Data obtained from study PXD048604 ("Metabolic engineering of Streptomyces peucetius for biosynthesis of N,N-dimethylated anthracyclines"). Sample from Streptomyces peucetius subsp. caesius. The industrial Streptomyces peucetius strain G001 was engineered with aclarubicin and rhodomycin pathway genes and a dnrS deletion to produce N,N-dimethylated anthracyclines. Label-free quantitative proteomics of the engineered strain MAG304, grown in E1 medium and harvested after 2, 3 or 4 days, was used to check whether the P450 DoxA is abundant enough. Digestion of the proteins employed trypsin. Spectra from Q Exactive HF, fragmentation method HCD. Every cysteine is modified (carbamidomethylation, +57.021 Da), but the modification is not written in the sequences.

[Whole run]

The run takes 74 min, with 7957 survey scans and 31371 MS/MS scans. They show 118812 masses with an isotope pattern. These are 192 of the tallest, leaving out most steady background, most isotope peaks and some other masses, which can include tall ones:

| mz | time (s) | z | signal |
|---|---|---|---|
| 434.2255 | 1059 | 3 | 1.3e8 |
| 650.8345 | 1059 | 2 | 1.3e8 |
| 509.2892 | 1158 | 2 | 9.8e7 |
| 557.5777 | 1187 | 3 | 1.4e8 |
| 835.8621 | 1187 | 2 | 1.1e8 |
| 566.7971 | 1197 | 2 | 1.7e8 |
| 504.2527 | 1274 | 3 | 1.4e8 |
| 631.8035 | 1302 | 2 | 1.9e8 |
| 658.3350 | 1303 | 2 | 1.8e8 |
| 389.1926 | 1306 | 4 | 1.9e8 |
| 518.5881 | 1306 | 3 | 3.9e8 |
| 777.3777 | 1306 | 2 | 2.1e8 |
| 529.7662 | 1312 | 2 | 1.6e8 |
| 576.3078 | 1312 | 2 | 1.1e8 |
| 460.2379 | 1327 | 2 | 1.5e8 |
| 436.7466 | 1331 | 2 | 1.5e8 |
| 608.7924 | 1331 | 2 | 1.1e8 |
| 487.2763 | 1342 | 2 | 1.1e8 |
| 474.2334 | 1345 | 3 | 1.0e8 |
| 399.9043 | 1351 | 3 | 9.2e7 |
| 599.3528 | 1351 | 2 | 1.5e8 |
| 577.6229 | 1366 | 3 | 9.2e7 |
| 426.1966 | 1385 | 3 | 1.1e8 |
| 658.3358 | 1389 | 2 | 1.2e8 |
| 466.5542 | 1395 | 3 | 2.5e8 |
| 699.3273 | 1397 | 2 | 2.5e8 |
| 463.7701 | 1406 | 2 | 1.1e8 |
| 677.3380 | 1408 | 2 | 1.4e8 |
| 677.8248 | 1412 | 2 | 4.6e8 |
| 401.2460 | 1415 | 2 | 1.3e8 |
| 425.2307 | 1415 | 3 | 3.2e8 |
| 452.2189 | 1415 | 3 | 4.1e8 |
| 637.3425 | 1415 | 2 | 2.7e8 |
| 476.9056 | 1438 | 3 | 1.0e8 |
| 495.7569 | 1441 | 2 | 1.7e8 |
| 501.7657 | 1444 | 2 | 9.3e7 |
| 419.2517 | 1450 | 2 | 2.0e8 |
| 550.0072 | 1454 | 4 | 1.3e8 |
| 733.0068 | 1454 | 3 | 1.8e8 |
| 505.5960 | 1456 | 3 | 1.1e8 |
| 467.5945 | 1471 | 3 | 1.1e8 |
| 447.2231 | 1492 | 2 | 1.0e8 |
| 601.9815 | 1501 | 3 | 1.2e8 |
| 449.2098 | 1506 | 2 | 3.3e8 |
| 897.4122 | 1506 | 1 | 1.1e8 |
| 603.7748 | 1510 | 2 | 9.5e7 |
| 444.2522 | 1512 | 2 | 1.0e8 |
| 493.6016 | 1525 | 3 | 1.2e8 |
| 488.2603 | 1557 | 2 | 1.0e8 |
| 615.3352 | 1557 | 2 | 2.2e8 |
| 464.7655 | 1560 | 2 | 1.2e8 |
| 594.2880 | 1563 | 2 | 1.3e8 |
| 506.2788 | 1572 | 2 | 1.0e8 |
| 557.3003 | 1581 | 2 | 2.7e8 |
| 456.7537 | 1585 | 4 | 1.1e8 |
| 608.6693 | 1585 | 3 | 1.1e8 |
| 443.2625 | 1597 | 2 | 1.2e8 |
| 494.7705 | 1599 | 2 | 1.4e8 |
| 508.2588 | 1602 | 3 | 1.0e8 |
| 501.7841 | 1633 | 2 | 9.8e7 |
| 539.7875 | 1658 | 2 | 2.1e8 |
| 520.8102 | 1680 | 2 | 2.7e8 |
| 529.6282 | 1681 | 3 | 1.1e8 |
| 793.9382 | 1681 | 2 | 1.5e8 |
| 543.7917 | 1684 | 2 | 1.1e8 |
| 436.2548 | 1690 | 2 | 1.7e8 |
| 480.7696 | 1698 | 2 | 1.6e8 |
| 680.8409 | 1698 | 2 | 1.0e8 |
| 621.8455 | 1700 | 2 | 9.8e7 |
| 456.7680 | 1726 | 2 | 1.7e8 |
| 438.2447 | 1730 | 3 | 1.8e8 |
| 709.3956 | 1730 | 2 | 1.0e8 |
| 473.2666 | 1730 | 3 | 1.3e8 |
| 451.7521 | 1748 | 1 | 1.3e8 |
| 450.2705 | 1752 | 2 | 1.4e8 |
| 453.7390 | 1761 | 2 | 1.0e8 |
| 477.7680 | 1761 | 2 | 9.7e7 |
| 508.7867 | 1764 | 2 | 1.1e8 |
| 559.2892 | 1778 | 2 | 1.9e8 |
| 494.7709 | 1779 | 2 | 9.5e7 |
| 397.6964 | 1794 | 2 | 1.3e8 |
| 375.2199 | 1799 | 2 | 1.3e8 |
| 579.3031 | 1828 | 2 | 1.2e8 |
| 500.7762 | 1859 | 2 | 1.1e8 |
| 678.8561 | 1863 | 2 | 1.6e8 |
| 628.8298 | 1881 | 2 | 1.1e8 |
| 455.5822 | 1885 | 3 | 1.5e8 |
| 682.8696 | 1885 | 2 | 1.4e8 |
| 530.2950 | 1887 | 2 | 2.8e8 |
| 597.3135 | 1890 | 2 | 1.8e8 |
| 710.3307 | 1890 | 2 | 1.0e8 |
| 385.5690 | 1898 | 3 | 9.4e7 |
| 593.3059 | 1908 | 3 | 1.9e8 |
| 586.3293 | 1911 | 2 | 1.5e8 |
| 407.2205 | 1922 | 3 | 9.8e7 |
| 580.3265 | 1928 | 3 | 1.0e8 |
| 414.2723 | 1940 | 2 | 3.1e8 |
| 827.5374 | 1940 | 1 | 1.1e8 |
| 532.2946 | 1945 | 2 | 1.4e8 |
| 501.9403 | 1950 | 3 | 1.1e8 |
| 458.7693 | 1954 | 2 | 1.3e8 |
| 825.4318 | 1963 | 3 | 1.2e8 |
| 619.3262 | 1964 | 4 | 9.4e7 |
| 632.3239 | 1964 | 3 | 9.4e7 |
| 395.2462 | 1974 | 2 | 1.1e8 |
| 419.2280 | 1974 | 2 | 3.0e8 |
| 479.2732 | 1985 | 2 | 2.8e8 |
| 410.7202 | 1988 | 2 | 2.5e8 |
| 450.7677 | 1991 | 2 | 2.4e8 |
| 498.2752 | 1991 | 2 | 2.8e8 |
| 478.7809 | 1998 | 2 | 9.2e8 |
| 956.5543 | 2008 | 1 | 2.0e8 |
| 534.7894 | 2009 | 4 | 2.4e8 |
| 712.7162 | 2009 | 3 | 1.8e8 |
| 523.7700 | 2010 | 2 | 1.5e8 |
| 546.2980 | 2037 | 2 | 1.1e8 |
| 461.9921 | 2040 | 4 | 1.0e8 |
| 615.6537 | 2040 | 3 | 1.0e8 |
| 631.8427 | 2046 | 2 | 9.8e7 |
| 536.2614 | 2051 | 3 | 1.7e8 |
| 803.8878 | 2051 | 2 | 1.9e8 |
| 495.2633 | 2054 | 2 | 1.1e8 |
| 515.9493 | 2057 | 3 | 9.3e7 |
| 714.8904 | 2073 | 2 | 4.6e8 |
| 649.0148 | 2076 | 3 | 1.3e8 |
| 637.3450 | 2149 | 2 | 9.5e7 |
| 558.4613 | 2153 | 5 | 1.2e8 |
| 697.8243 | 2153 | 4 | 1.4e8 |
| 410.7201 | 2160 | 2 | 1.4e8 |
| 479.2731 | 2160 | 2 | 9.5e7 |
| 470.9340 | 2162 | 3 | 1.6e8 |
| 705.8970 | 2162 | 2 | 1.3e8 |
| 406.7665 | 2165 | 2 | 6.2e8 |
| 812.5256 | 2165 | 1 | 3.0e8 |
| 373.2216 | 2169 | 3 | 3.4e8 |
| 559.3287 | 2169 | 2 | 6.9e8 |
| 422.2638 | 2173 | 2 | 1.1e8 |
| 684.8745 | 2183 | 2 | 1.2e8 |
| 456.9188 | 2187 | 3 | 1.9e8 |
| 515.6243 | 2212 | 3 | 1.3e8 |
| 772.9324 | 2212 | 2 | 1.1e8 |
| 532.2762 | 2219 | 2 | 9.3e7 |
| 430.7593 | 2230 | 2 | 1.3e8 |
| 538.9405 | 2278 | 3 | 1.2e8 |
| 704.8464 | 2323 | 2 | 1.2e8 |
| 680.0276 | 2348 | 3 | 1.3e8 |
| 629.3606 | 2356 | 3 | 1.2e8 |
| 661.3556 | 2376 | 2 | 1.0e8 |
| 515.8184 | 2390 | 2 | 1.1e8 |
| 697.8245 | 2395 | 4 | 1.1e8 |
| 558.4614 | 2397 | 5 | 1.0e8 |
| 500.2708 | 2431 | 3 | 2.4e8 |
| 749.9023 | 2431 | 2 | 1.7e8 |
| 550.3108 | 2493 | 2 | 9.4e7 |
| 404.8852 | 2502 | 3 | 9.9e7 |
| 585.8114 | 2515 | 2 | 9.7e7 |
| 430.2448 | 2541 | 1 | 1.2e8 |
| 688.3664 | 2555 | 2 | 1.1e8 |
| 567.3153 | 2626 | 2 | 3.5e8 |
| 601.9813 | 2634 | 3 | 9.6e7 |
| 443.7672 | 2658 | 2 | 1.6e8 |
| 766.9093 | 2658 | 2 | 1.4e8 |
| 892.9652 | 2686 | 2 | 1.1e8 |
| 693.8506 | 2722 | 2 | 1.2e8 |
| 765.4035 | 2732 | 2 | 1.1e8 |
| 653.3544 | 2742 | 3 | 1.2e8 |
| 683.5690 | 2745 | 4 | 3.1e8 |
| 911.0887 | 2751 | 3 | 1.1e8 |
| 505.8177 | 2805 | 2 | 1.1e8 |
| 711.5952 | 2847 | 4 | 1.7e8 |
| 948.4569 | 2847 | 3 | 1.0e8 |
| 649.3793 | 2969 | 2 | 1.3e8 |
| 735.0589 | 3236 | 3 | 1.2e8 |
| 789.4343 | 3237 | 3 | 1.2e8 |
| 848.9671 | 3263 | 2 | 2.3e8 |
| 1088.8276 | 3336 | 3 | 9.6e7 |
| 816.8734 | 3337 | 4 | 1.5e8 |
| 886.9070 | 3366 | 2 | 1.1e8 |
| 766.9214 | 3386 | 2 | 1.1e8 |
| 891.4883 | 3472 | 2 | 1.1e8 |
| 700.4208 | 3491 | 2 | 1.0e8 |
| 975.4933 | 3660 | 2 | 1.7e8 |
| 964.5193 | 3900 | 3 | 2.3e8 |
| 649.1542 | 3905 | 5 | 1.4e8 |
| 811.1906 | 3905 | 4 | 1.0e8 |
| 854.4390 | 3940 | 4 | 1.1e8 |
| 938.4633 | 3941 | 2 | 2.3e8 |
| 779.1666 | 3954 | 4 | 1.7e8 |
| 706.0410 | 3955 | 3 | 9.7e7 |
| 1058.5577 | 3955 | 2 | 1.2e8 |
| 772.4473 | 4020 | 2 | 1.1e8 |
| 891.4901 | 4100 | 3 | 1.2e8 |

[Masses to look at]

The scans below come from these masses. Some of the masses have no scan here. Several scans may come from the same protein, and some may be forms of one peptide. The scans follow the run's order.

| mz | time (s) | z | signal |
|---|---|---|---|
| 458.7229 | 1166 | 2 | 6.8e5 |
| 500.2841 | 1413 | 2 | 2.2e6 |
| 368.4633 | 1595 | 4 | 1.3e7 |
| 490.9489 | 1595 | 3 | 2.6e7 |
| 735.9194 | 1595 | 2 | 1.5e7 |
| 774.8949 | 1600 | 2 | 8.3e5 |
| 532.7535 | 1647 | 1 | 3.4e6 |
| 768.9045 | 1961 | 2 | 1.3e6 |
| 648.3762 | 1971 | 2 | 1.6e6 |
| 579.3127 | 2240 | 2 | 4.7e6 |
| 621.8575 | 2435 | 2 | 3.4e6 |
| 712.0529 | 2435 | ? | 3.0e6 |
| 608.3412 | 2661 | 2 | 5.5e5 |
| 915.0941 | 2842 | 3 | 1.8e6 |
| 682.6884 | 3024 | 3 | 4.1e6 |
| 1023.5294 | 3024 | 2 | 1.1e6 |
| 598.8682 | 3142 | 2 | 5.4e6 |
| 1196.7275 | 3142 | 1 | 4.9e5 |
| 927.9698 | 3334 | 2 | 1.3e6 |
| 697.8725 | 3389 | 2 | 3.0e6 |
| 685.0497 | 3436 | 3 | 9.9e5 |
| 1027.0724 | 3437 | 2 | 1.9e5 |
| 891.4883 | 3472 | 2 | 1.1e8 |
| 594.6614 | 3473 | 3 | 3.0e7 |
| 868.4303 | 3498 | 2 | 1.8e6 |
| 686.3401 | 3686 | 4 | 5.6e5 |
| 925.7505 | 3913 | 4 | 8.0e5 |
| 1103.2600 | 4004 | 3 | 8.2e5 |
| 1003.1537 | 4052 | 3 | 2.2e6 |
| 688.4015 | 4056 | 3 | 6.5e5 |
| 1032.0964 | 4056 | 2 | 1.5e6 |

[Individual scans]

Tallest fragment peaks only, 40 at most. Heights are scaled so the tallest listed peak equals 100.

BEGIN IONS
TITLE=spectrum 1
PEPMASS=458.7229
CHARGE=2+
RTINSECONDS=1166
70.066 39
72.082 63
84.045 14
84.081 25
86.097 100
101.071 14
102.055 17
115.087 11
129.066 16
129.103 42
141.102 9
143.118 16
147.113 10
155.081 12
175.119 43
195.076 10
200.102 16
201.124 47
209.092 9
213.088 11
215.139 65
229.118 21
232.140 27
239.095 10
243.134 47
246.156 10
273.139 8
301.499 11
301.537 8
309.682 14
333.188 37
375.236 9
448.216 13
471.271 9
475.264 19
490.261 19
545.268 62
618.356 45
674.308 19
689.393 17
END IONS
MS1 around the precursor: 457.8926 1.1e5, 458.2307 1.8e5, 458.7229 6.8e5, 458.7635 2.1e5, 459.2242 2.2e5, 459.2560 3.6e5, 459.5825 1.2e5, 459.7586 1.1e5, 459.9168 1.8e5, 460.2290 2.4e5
Fragment matches:
70.066	imm(P)
84.045	imm(E-H2O)
86.097	imm(L/I)
102.055	imm(E)
175.119	y1+
213.088	internal-PD
215.139	a2+
232.140	y2+
243.134	b2+
273.139	y5++
333.188	y3+
448.216	y4+
545.268	y5+
674.308	y6+
First choice: LEEPDTGR (99%)

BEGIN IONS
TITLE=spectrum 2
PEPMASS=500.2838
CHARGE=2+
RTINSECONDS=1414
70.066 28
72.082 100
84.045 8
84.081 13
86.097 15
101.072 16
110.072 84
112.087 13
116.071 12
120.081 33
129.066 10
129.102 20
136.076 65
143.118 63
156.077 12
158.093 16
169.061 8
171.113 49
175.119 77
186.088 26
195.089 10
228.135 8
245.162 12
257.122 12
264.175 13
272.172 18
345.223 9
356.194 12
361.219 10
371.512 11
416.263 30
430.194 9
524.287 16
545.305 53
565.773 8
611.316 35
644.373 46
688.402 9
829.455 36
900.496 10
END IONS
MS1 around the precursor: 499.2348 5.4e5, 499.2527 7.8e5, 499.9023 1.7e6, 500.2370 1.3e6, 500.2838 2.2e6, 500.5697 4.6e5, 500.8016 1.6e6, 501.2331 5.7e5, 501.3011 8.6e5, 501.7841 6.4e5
Fragment matches:
72.082	imm(V)
84.045	imm(E-H2O)
101.072	imm(Q)
112.087	imm(R-NH3)
129.066	internal-AG
143.118	a2+
158.093	y1-NH3+
171.113	b2+
175.119	y1+
186.088	internal-GQ
228.135	b3+
345.223	y3+
356.194	b4+
416.263	y4+
545.305	y5+
644.373	y6+
829.455	y8+
900.496	y9+
First choice: VAGQVEAAVR (99%)

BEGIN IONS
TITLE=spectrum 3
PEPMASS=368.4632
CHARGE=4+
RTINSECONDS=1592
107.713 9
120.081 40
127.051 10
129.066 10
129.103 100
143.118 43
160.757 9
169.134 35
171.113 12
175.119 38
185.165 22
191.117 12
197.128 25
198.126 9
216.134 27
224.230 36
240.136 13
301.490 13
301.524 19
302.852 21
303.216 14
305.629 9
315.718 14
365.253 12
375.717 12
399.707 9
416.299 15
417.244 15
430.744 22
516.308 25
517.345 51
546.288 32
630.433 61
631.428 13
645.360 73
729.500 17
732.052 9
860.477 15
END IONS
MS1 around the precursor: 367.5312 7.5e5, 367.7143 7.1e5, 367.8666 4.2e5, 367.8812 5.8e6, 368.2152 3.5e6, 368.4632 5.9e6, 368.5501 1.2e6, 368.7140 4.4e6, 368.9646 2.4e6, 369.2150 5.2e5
Fragment matches:
175.119	y1+
240.136	b2-H2O+
303.216	y2+
315.718	y5++
365.253	y6++
416.299	y3+
517.345	y4+
630.433	y5+
729.500	y6+
First choice: EKTGNDPVITLKR (99%)

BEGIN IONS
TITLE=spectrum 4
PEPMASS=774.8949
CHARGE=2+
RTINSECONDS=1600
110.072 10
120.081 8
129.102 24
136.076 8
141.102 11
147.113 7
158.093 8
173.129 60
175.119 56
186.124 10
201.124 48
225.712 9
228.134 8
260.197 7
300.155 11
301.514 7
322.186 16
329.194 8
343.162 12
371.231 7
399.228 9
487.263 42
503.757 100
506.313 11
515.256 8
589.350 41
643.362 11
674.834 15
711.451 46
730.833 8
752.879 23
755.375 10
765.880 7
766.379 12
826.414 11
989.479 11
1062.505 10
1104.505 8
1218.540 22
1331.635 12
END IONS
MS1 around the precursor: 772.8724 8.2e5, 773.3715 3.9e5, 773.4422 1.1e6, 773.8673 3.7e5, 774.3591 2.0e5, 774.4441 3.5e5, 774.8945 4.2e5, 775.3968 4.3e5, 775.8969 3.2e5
Fragment matches:
136.076	imm(Y)
158.093	y1-NH3+
173.129	a2+
175.119	y1+
201.124	b2+
228.134	internal-IN
343.162	internal-IND
487.263	y4+
503.757	y8++
643.362	y5+
674.834	y11++
755.375	y6-NH3+
765.880	precursor-H2O++
766.379	precursor-NH3++
826.414	y7-NH3+
989.479	y8-NH3+
1104.505	y9-NH3+
1218.540	y10-NH3+
1331.635	y11-NH3+
First choice: TVINDYAERPNTR (90%)

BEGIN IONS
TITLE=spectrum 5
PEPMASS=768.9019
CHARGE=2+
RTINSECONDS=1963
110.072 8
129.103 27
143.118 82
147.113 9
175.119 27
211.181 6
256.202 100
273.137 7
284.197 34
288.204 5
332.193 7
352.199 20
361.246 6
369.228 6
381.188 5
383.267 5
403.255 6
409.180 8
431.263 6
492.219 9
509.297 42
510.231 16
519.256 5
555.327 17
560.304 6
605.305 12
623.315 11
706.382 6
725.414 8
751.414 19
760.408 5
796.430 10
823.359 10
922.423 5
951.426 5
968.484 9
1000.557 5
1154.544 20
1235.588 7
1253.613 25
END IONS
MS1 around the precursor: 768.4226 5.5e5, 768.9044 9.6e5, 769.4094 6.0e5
Fragment matches: -
First choice: no peptide assigned

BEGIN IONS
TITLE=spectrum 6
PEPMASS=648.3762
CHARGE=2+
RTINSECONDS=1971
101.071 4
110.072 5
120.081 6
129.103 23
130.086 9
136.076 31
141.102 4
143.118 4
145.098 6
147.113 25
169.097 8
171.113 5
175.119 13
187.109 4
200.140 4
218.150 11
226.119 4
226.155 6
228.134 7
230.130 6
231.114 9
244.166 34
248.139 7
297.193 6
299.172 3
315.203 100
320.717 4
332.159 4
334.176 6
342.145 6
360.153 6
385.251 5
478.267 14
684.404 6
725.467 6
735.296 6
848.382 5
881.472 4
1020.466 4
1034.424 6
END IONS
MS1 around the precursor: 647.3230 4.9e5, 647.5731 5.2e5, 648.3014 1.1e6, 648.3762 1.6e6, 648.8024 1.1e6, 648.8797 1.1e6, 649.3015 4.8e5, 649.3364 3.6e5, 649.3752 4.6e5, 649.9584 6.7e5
Fragment matches:
101.071	a2+
175.119	y1+
200.140	a3+
228.134	b3+
299.172	b4+
385.251	y3+
881.472	y7-NH3+
First choice: AGVAVEEVRPLR (90%)

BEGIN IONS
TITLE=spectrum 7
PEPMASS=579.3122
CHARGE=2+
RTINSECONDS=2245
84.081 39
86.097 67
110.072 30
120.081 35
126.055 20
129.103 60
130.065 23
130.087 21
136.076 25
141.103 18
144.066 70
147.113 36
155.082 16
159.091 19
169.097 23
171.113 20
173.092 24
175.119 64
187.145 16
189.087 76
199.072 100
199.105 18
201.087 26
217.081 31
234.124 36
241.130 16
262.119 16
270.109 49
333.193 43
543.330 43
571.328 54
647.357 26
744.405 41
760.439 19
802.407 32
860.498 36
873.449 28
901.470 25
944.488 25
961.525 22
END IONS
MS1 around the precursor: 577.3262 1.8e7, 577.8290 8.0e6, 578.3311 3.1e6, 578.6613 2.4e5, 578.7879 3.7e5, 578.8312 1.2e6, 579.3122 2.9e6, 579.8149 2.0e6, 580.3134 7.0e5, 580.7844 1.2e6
Fragment matches:
86.097	imm(L/I)
171.113	a2+
175.119	y1+
199.105	b2+
First choice: TPAEISAALER (55%)

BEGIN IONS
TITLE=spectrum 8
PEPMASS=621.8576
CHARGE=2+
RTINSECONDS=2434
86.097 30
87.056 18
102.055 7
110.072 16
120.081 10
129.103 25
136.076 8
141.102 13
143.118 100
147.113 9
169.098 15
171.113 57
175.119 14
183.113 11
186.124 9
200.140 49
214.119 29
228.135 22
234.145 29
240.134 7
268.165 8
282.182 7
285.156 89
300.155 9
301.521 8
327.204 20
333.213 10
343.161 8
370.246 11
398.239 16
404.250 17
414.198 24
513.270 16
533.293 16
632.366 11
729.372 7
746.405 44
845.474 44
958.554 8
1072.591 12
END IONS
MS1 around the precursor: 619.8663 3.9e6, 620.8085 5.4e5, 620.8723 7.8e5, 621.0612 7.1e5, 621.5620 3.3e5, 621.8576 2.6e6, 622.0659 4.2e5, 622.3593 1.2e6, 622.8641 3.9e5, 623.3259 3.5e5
Fragment matches:
86.097	imm(L/I)
87.056	imm(N)
102.055	imm(E)
129.103	y1-H2O+
143.118	a2+
147.113	y1+
171.113	b2+
186.124	internal-VN-CO
200.140	internal-NL-CO
214.119	internal-VN
228.135	internal-NL
234.145	y2+
285.156	b3+
300.155	internal-VEA
327.204	internal-VNL
333.213	y3+
343.161	internal-NVE
370.246	a4+
398.239	b4+
404.250	y4+
414.198	internal-NVEA
533.293	y5+
632.366	y6+
729.372	y7-NH3+
746.405	y7+
845.474	y8+
958.554	y9+
1072.591	y10+
First choice: AVNLVNVEAVSK (99%)

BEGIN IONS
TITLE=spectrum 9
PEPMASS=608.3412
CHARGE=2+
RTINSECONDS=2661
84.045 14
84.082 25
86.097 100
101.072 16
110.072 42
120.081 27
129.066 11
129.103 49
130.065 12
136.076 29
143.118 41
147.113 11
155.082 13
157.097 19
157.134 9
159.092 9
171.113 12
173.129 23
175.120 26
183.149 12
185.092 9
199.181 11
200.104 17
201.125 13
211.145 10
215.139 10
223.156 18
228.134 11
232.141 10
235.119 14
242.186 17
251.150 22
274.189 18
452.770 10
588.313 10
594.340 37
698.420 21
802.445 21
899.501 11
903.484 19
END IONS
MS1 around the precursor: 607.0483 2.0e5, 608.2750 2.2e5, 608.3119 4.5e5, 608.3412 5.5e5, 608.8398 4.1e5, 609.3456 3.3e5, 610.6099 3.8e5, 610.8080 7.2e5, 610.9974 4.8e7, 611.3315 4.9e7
Fragment matches:
84.045	imm(Q-NH3)
86.097	imm(L/I)
101.072	a2+
129.066	b2+
175.120	y1+
200.104	b3+
232.141	y2+
588.313	y5+
802.445	y7+
903.484	y8+
First choice: AGALTTIQDLGR (90%)

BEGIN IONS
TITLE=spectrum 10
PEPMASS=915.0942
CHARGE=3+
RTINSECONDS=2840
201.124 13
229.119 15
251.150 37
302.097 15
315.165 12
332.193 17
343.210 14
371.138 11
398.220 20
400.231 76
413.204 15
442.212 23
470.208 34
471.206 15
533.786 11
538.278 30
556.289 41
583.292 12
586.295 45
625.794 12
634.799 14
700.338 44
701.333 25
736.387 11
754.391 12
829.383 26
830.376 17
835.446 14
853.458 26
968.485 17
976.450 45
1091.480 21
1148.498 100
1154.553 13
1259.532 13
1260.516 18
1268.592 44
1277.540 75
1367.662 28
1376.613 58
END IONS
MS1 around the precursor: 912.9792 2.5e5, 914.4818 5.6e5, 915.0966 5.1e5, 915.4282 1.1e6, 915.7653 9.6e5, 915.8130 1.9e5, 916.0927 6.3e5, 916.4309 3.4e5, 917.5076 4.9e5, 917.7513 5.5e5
Fragment matches:
201.124	internal-TV
229.119	internal-VE
251.150	b2+
302.097	internal-DGE
343.210	y3+
398.220	b3+
400.231	y4+
413.204	internal-PTVD
538.278	b5-H2O+
556.289	b5+
586.295	y6+
625.794	b13-H2O++
634.799	b13++
700.338	y7+
754.391	b7+
829.383	y8+
835.446	b8-H2O+
853.458	b8+
968.485	b9+
976.450	y9+
1091.480	y10+
1148.498	y11+
1154.553	b11+
1259.532	y12-H2O+
1260.516	y12-NH3+
1268.592	b13+
1277.540	y12+
1367.662	b14+
1376.613	y13+
First choice: LHFSAPTVDGEGGVVEGDFENGEGPAR (99%)

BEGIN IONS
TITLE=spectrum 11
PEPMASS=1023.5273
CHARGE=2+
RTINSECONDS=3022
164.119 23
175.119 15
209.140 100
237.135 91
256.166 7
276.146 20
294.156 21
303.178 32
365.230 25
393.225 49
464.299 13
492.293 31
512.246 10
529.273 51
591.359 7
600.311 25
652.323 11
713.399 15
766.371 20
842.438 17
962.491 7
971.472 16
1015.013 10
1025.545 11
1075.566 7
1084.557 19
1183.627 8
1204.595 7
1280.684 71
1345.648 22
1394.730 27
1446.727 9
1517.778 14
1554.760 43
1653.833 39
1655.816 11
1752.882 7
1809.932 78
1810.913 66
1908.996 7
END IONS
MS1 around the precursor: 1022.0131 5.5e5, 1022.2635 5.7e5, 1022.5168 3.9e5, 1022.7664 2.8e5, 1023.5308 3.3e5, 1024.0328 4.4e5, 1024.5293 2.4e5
Fragment matches:
175.119	y1+
209.140	a2+
237.135	b2+
256.166	internal-VGV
276.146	b3-H2O+
294.156	b3+
303.178	y2+
365.230	a4+
393.225	b4+
464.299	a5+
492.293	b5+
512.246	y4-NH3+
529.273	y4+
600.311	y5+
652.323	b6+
713.399	y6+
766.371	b7+
842.438	y7+
962.491	b9+
971.472	y8+
1015.013	precursor-NH3++
1075.566	b10+
1084.557	y9+
1183.627	y10+
1280.684	y11+
1394.730	y12+
1446.727	b13+
1517.778	b14+
1554.760	y13+
1653.833	y14+
1752.882	y15+
1809.932	y16+
1908.996	y17+
First choice: HVGVVCNPVLEELAPEQR (99%)

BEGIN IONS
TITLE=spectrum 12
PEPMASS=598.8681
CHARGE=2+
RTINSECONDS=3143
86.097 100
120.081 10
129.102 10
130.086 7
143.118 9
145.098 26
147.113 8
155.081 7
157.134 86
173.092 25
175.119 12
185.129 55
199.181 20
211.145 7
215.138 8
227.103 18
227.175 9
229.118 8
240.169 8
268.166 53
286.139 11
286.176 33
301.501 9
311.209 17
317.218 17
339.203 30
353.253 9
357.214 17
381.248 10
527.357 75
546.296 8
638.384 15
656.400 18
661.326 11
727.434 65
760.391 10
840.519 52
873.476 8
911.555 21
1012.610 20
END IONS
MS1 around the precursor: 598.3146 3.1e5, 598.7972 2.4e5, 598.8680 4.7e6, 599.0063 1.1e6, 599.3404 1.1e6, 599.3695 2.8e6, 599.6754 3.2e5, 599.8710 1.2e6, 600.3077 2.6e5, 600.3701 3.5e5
Fragment matches:
86.097	imm(L/I)
129.102	y1-H2O+
130.086	y1-NH3+
145.098	internal-TA-CO
147.113	y1+
155.081	internal-TA-H2O
157.134	a2+
173.092	internal-TA
185.129	b2+
211.145	internal-PL
215.138	internal-LT
227.103	internal-EP
268.166	b3-H2O+
286.176	b3+
317.218	y3+
339.203	b4-H2O+
357.214	b4+
381.248	internal-PLGL
527.357	y5+
638.384	y6-H2O+
656.400	y6+
727.434	y7+
840.519	y8+
911.555	y9+
1012.610	y10+
First choice: ALTALAEPLGLK (99%)

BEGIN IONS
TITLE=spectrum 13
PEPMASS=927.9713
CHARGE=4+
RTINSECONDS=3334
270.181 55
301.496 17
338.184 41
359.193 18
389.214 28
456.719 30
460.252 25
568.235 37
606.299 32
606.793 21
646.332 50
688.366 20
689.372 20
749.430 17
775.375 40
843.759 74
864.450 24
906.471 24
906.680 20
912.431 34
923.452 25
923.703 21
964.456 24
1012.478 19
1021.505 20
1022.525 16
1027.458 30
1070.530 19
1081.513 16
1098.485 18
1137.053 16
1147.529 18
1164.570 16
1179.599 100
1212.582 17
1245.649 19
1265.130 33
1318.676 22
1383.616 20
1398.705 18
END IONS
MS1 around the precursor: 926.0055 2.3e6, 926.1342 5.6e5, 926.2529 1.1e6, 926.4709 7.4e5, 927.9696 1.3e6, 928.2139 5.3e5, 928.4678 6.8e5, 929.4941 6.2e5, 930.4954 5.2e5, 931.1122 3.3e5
Fragment matches:
270.181	b3+
389.214	y4+
456.719	y8++
460.252	y5+
606.299	y11++
646.332	y6+
749.430	b7+
775.375	y7+
843.759	y23+++
864.450	b8+
912.431	y8+
923.452	precursor-NH3++++
923.703	precursor-NH3++++ isotope
1021.505	b28+++
1027.458	y9+
1098.485	y10+
1179.599	b11+
1265.130	y23++
1383.616	y13+
1398.705	b26++
First choice: LGVLTQHDSLDPEATIRHEVIGDLADHEWAGNAK as its M+1 isotope (90%)

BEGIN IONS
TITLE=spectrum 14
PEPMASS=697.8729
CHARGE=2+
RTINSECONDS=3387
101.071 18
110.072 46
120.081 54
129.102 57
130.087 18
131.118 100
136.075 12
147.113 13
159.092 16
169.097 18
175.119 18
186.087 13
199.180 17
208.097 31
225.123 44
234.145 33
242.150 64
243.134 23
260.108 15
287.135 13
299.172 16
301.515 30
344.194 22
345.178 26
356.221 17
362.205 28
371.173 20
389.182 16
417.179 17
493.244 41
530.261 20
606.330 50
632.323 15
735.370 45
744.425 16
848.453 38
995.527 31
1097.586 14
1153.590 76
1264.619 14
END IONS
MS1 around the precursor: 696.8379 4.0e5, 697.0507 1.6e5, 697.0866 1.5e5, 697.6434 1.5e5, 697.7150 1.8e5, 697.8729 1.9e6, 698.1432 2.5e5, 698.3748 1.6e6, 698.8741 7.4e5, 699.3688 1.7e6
Fragment matches:
101.071	imm(Q)
120.081	imm(F)
129.102	y1-H2O+
130.087	y1-NH3+
147.113	y1+
186.087	internal-QG
225.123	b2-NH3+
234.145	y2+
242.150	b2+
243.134	internal-LE
260.108	internal-MQ
287.135	internal-QGT
299.172	b3+
344.194	y3-H2O+
345.178	y3-NH3+
356.221	internal-LEL
362.205	y3+
493.244	y4+
530.261	b5-NH3+
606.330	y5+
632.323	y11-H2O++
735.370	y6+
848.453	y7+
995.527	y8+
1153.590	y10+
1264.619	y11-NH3+
First choice: IQGTFLELMQSK (99%)

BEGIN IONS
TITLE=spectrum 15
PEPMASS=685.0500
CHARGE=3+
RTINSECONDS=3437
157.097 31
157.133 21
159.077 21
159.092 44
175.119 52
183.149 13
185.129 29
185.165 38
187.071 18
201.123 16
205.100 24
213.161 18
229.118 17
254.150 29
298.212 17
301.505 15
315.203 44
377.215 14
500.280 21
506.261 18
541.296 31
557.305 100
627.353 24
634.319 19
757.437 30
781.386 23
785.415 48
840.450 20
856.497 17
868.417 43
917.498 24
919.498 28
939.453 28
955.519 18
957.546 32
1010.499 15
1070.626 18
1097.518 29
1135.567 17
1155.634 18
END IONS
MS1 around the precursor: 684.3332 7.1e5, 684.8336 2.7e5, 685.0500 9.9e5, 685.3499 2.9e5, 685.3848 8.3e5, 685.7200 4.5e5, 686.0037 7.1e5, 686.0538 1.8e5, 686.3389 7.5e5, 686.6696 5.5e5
Fragment matches:
159.092	imm(W)
175.119	y1+
185.165	a2+
213.161	b2+
254.150	internal-GPV
500.280	y4+
541.296	b9-NH3++
557.305	y5+
785.415	y7+
955.519	y9+
1155.634	b10+
First choice: VLTEKLVEWGLVEGPVER (90%)
Looks chimeric with: ASLATESWLSAASFQETTR (3+, m/z 686.00): b2+ 159.077, y3+ 377.215, y4+ 506.261, y5+ 634.319, y6+ 781.386, y7+ 868.417, y8+ 939.453, y10+ 1097.518

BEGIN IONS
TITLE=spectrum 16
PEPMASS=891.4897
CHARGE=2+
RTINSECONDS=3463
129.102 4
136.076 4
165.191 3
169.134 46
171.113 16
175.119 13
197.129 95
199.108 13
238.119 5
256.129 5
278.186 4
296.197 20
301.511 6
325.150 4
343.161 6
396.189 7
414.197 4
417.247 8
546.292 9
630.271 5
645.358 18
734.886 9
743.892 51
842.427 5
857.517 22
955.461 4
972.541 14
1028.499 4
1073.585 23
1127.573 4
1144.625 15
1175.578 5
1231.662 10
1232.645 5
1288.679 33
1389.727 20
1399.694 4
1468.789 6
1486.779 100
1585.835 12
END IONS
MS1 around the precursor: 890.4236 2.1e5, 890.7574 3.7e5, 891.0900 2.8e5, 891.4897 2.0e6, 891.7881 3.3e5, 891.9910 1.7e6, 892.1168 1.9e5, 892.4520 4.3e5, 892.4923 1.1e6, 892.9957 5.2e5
Fragment matches:
169.134	a2+
171.113	internal-PT-CO
175.119	y1+
197.129	b2+
199.108	internal-PT
238.119	internal-PTG-H2O
256.129	internal-PTG
278.186	b3-H2O+
296.197	b3+
343.161	internal-PTGS
414.197	internal-PTGSA
417.247	y3+
546.292	y4+
645.358	y5+
734.886	y14-H2O++
743.892	y14++
857.517	y7+
972.541	y8+
1073.585	y9+
1144.625	y10+
1231.662	y11+
1288.679	y12+
1389.727	y13+
1486.779	y14+
1585.835	y15+
First choice: VPVPTGSATDLVVELER (99%)

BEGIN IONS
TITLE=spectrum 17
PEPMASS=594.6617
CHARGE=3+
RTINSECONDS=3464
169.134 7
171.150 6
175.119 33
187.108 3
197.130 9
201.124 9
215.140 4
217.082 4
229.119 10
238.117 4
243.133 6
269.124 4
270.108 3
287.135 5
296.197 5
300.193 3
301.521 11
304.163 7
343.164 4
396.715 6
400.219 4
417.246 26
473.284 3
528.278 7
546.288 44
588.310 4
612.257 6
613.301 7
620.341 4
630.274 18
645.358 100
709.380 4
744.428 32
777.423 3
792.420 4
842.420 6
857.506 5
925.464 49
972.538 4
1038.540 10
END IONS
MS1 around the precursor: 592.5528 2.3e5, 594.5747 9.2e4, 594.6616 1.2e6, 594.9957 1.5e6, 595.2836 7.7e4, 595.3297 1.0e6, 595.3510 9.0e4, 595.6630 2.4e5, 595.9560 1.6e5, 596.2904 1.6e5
Same neutral mass as scan 16, in a different charge state and at about the same time. The peaks in common include scan 16's b2+, b3+, y1+, y3+, y4+, y5+, y7+ and y8+.
Fragment matches:
169.134	a2+
175.119	y1+
197.130	b2+
201.124	internal-DL-CO
215.140	internal-EL-CO
217.082	internal-TD
229.119	internal-DL
243.133	internal-EL
287.135	y2-NH3+
296.197	b3+
304.163	y2+
343.164	internal-PTGS
400.219	y3-NH3+
417.246	y3+
528.278	y4-H2O+
546.288	y4+
620.341	b7-H2O+
645.358	y5+
709.380	b8+
744.428	y6+
792.420	b9-H2O+
857.506	y7+
925.464	b10+
972.538	y8+
1038.540	b11+
First choice: VPVPTGSATDLVVELER (99%)

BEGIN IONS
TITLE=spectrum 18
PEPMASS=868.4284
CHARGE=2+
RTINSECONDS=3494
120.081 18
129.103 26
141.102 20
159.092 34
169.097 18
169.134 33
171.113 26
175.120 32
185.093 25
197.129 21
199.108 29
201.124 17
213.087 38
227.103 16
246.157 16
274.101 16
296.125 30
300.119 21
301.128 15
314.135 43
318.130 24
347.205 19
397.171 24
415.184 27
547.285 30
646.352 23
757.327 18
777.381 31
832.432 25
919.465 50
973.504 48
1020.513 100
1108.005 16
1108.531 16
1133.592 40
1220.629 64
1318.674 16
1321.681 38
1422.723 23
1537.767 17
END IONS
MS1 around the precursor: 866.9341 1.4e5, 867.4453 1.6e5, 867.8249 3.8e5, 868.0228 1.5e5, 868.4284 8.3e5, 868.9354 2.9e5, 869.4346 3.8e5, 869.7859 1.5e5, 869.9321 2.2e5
Fragment matches:
159.092	imm(W)
171.113	a2+
175.120	y1+
185.093	internal-PD-CO
199.108	b2+
201.124	internal-SL
213.087	internal-PD
296.125	b3-H2O+
300.119	internal-DTT-H2O
314.135	b3+
318.130	internal-DTT
347.205	y3+
397.171	b4-H2O+
415.184	b4+
547.285	y5+
646.352	y6+
832.432	y7+
919.465	y8+
1020.513	y9+
1133.592	y10+
1220.629	y11+
1321.681	y12+
1422.723	y13+
First choice: TPDTTSLTSWVAEATR (99%)

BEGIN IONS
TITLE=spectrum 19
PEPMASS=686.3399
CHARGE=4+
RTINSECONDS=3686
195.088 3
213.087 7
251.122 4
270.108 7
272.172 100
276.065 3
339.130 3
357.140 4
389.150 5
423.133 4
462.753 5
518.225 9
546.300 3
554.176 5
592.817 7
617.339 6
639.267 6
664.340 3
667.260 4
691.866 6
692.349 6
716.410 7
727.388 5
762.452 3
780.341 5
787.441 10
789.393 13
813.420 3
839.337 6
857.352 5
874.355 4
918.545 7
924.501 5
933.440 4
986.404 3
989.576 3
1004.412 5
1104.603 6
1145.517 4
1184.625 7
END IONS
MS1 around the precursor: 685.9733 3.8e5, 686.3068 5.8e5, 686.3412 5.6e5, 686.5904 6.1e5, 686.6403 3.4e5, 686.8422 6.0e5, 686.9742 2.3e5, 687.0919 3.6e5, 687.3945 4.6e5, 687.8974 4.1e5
Fragment matches:
195.088	b2+
462.753	y9++
546.300	y5+
592.817	y11++
617.339	y6+
639.267	b6+
691.866	y13++
716.410	y7+
727.388	y14++
787.441	y8+
813.420	y16++
839.337	b8-H2O+
857.352	b8+
924.501	y9+
986.404	b9-H2O+
1004.412	b9+
1184.625	y11+
First choice: GHTDDLMSFLTAAPTPYHAVAAATQR (99%)

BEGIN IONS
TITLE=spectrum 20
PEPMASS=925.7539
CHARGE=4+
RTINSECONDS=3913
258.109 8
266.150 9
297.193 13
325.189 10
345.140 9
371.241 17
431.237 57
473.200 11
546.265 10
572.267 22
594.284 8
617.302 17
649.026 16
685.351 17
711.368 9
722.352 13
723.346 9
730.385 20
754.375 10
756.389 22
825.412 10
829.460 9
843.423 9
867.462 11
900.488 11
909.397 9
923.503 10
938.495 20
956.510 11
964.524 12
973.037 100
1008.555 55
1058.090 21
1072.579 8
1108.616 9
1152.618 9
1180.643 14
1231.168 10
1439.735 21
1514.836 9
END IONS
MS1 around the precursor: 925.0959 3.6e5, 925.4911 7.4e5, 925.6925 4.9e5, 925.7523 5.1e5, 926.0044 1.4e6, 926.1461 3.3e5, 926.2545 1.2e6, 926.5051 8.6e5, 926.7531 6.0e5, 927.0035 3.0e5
Fragment matches:
258.109	internal-EQ
266.150	internal-APP
345.140	b4+
431.237	y4+
473.200	b5+
546.265	y5+
572.267	b6+
617.302	y6+
649.026	y18+++
685.351	b7+
730.385	y7+
756.389	b8+
825.412	b9-H2O+
829.460	y8+
843.423	b9+
867.462	y16-NH3++
900.488	y9+
938.495	b10-H2O+
956.510	b10+
964.524	y18-NH3++
973.037	y18++
1008.555	y19++
1058.090	y20++
1108.616	y21++
1180.643	y23++
1231.168	y24++
First choice: SGAEQVLASLPSVTGSTVAPPQPNRELLAVIADAGQR (99%)

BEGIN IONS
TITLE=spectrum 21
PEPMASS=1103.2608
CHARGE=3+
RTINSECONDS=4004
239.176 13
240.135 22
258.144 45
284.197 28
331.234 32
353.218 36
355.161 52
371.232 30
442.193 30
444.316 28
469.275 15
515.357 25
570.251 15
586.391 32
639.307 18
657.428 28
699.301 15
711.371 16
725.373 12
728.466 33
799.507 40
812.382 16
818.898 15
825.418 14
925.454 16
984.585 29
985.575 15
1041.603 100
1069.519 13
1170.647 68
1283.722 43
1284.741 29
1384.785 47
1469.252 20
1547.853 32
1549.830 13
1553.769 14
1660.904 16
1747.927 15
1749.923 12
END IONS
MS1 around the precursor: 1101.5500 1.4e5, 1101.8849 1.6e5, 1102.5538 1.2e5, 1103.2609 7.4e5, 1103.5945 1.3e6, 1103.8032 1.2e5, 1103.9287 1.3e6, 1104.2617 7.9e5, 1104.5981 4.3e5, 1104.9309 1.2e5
Fragment matches:
240.135	internal-GLS-H2O
258.144	internal-GLS
284.197	b3+
331.234	y3+
353.218	b4-H2O+
355.161	internal-PQE
371.232	b4+
442.193	internal-SPQE
444.316	y4+
515.357	y5+
570.251	internal-PQESQ
586.391	y6+
657.428	y7+
725.373	b7+
728.466	y8+
799.507	y9+
984.585	y11+
1041.603	y12+
1069.519	b10+
1170.647	y13+
1283.722	y14+
1384.785	y15+
1469.252	y28++
1547.853	y16+
1660.904	y17+
1747.927	y18+
First choice: LGLSPQESQELIQHSLYTLEGGQAAAAALIAK (99%)

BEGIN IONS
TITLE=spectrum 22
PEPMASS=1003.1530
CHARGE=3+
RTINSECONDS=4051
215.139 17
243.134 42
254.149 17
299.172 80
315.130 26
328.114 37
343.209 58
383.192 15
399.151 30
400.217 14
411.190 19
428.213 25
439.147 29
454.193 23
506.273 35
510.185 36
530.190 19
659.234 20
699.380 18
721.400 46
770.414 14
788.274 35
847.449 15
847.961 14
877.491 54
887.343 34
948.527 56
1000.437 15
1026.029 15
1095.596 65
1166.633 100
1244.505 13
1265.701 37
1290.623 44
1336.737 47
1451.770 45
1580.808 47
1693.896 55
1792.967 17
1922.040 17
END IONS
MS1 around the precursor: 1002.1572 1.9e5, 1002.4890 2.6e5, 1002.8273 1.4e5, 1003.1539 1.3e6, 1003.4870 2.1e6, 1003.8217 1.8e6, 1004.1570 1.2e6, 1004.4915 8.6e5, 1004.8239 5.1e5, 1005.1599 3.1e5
Fragment matches:
215.139	internal-IE-CO
243.134	internal-IE
299.172	b3+
328.114	internal-PDD
343.209	y3+
399.151	internal-PDDA
400.217	a4+
411.190	b4-NH3+
428.213	b4+
506.273	y4+
530.190	internal-PDDAM
659.234	internal-PDDAME
721.400	y6+
847.449	y16++
877.491	y8+
948.527	y9+
1026.029	y19++
1095.596	y10+
1166.633	y11+
1265.701	y12+
1290.623	y24++
1336.737	y13+
1451.770	y14+
1580.808	y15+
1693.896	y16+
1792.967	y17+
First choice: GQIEPDDAMEEVLEDAVAFAGVSKYPAR (99%)

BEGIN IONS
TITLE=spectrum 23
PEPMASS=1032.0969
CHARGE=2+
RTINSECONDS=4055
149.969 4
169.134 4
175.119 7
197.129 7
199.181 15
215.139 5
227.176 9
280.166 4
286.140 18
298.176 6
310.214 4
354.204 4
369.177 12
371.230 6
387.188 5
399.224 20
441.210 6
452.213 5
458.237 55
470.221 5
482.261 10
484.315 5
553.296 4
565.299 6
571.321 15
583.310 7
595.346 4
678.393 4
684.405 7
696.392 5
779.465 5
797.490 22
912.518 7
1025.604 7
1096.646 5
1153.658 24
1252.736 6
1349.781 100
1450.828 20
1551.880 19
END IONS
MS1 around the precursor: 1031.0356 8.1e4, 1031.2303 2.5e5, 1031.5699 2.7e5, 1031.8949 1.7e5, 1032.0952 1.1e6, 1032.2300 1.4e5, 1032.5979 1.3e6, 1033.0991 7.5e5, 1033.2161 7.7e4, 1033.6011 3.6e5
Fragment matches:
169.134	internal-PV-CO
175.119	y1+
197.129	internal-PV
199.181	a2+
215.139	internal-LT
227.176	b2+
280.166	internal-TPV-H2O
286.140	internal-IGD
298.176	internal-TPV
371.230	a4+
387.188	internal-GDLT
399.224	b4+
441.210	y4-NH3+
458.237	y4+
553.296	internal-PVGALD
571.321	y5+
595.346	b6-H2O+
684.405	y6+
696.392	b7-H2O+
797.490	y7+
912.518	y8+
1025.604	y9+
1096.646	y10+
1153.658	y11+
1252.736	y12+
1349.781	y13+
1450.828	y14+
1551.880	y15+
First choice: LIGDLTTPVGALDLLLPGER (99%)

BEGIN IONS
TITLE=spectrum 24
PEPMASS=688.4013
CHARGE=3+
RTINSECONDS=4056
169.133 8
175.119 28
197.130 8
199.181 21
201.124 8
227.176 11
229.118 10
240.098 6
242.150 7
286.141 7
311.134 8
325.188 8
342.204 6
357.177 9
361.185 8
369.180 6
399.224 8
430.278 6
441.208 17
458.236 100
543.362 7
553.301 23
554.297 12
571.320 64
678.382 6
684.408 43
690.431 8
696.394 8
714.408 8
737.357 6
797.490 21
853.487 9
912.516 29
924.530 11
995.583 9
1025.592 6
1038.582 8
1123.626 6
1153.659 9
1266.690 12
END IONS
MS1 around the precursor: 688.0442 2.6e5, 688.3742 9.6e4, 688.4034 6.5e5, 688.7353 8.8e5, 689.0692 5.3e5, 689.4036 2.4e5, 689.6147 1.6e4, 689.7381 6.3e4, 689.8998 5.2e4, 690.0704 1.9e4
Same neutral mass as scan 23, in a different charge state and at about the same time. Recurring here: scan 23's y1+, y4+, y5+, y6+, y7+, y8+, y9+ and y11+.
Fragment matches:
169.133	internal-PV-CO
175.119	y1+
197.130	internal-PV
199.181	a2+
201.124	internal-DL-CO
227.176	b2+
229.118	internal-DL
242.150	internal-GAL
286.141	internal-IGD
325.188	internal-PVGA
342.204	internal-LDL
357.177	internal-GALD
361.185	y3+
399.224	b4+
441.208	y4-NH3+
458.236	y4+
553.301	internal-PVGALD
554.297	y5-NH3+
571.320	y5+
684.408	y6+
696.394	b7-H2O+
714.408	b7+
797.490	y7+
912.516	y8+
1025.592	y9+
1038.582	b11+
1153.659	y11+
1266.690	b13+
First choice: LIGDLTTPVGALDLLLPGER (99%)
Looks chimeric with: EQAAGLNAALQAAYFIVGVR (3+, m/z 688.04): y4+ 430.278, y5+ 543.362, y6+ 690.431, y8+ 924.530, y10+ 1123.626

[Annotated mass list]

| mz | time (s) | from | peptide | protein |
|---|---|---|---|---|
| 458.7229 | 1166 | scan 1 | LEEPDTGR | ABC-F family ATP-binding cassette domain-containing protein (A0ABY6I6E9) |
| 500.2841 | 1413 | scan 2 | VAGQVEAAVR | - |
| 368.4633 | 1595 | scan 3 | EKTGNDPVITLKR | - |
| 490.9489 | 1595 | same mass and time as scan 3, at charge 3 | EKTGNDPVITLKR | - |
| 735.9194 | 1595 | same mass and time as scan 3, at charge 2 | EKTGNDPVITLKR | - |
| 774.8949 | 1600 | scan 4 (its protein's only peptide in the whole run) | TVINDYAERPNTR | Succinate dehydrogenase hydrophobic membrane anchor subunit (A0ABY6IAD7) (rests on one peptide) |
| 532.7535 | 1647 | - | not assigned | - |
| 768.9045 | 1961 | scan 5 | not assigned | - |
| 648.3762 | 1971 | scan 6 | AGVAVEEVRPLR | - |
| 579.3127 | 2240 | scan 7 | TPAEISAALER (uncertain) | - |
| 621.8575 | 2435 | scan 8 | AVNLVNVEAVSK | ABC-F family ATP-binding cassette domain-containing protein (A0ABY6I6E9) |
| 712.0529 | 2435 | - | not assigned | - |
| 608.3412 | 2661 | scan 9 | AGALTTIQDLGR | - |
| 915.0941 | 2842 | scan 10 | LHFSAPTVDGEGGVVEGDFENGEGPAR | - |
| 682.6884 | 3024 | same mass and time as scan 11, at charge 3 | HVGVVCNPVLEELAPEQR | - |
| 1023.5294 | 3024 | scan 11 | HVGVVCNPVLEELAPEQR | - |
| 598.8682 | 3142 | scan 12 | ALTALAEPLGLK | - |
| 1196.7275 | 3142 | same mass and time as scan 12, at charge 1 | ALTALAEPLGLK | - |
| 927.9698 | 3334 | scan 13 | LGVLTQHDSLDPEATIRHEVIGDLADHEWAGNAK as its M+1 isotope | ABC-F family ATP-binding cassette domain-containing protein (A0ABY6I6E9) |
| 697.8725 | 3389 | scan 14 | IQGTFLELMQSK | SUF system NifU family Fe-S cluster assembly protein (A0ABY6I3S3) |
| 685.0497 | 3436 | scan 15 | VLTEKLVEWGLVEGPVER | - |
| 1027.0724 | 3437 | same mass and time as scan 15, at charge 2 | VLTEKLVEWGLVEGPVER | - |
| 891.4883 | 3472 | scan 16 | VPVPTGSATDLVVELER | - |
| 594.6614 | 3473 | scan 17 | VPVPTGSATDLVVELER | - |
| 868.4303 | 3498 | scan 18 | TPDTTSLTSWVAEATR | - |
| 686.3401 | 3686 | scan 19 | GHTDDLMSFLTAAPTPYHAVAAATQR | - |
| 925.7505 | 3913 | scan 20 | SGAEQVLASLPSVTGSTVAPPQPNRELLAVIADAGQR | - |
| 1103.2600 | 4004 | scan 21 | LGLSPQESQELIQHSLYTLEGGQAAAAALIAK | - |
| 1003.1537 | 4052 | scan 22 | GQIEPDDAMEEVLEDAVAFAGVSKYPAR | SUF system NifU family Fe-S cluster assembly protein (A0ABY6I3S3) |
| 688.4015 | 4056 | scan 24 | LIGDLTTPVGALDLLLPGER | - |
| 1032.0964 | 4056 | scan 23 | LIGDLTTPVGALDLLLPGER | - |

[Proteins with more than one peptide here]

- Scans 1, 8 and 13: 3 peptides of ABC-F family ATP-binding cassette domain-containing protein (OGH68_14550, A0ABY6I6E9). These scans cover residues 2-13, 54-61 and 70-103 of its 604 residues.
- Scans 14 and 22: 2 peptides of SUF system NifU family Fe-S cluster assembly protein (OGH68_08300, A0ABY6I3S3). These scans cover residues 87-126 of its 154 residues.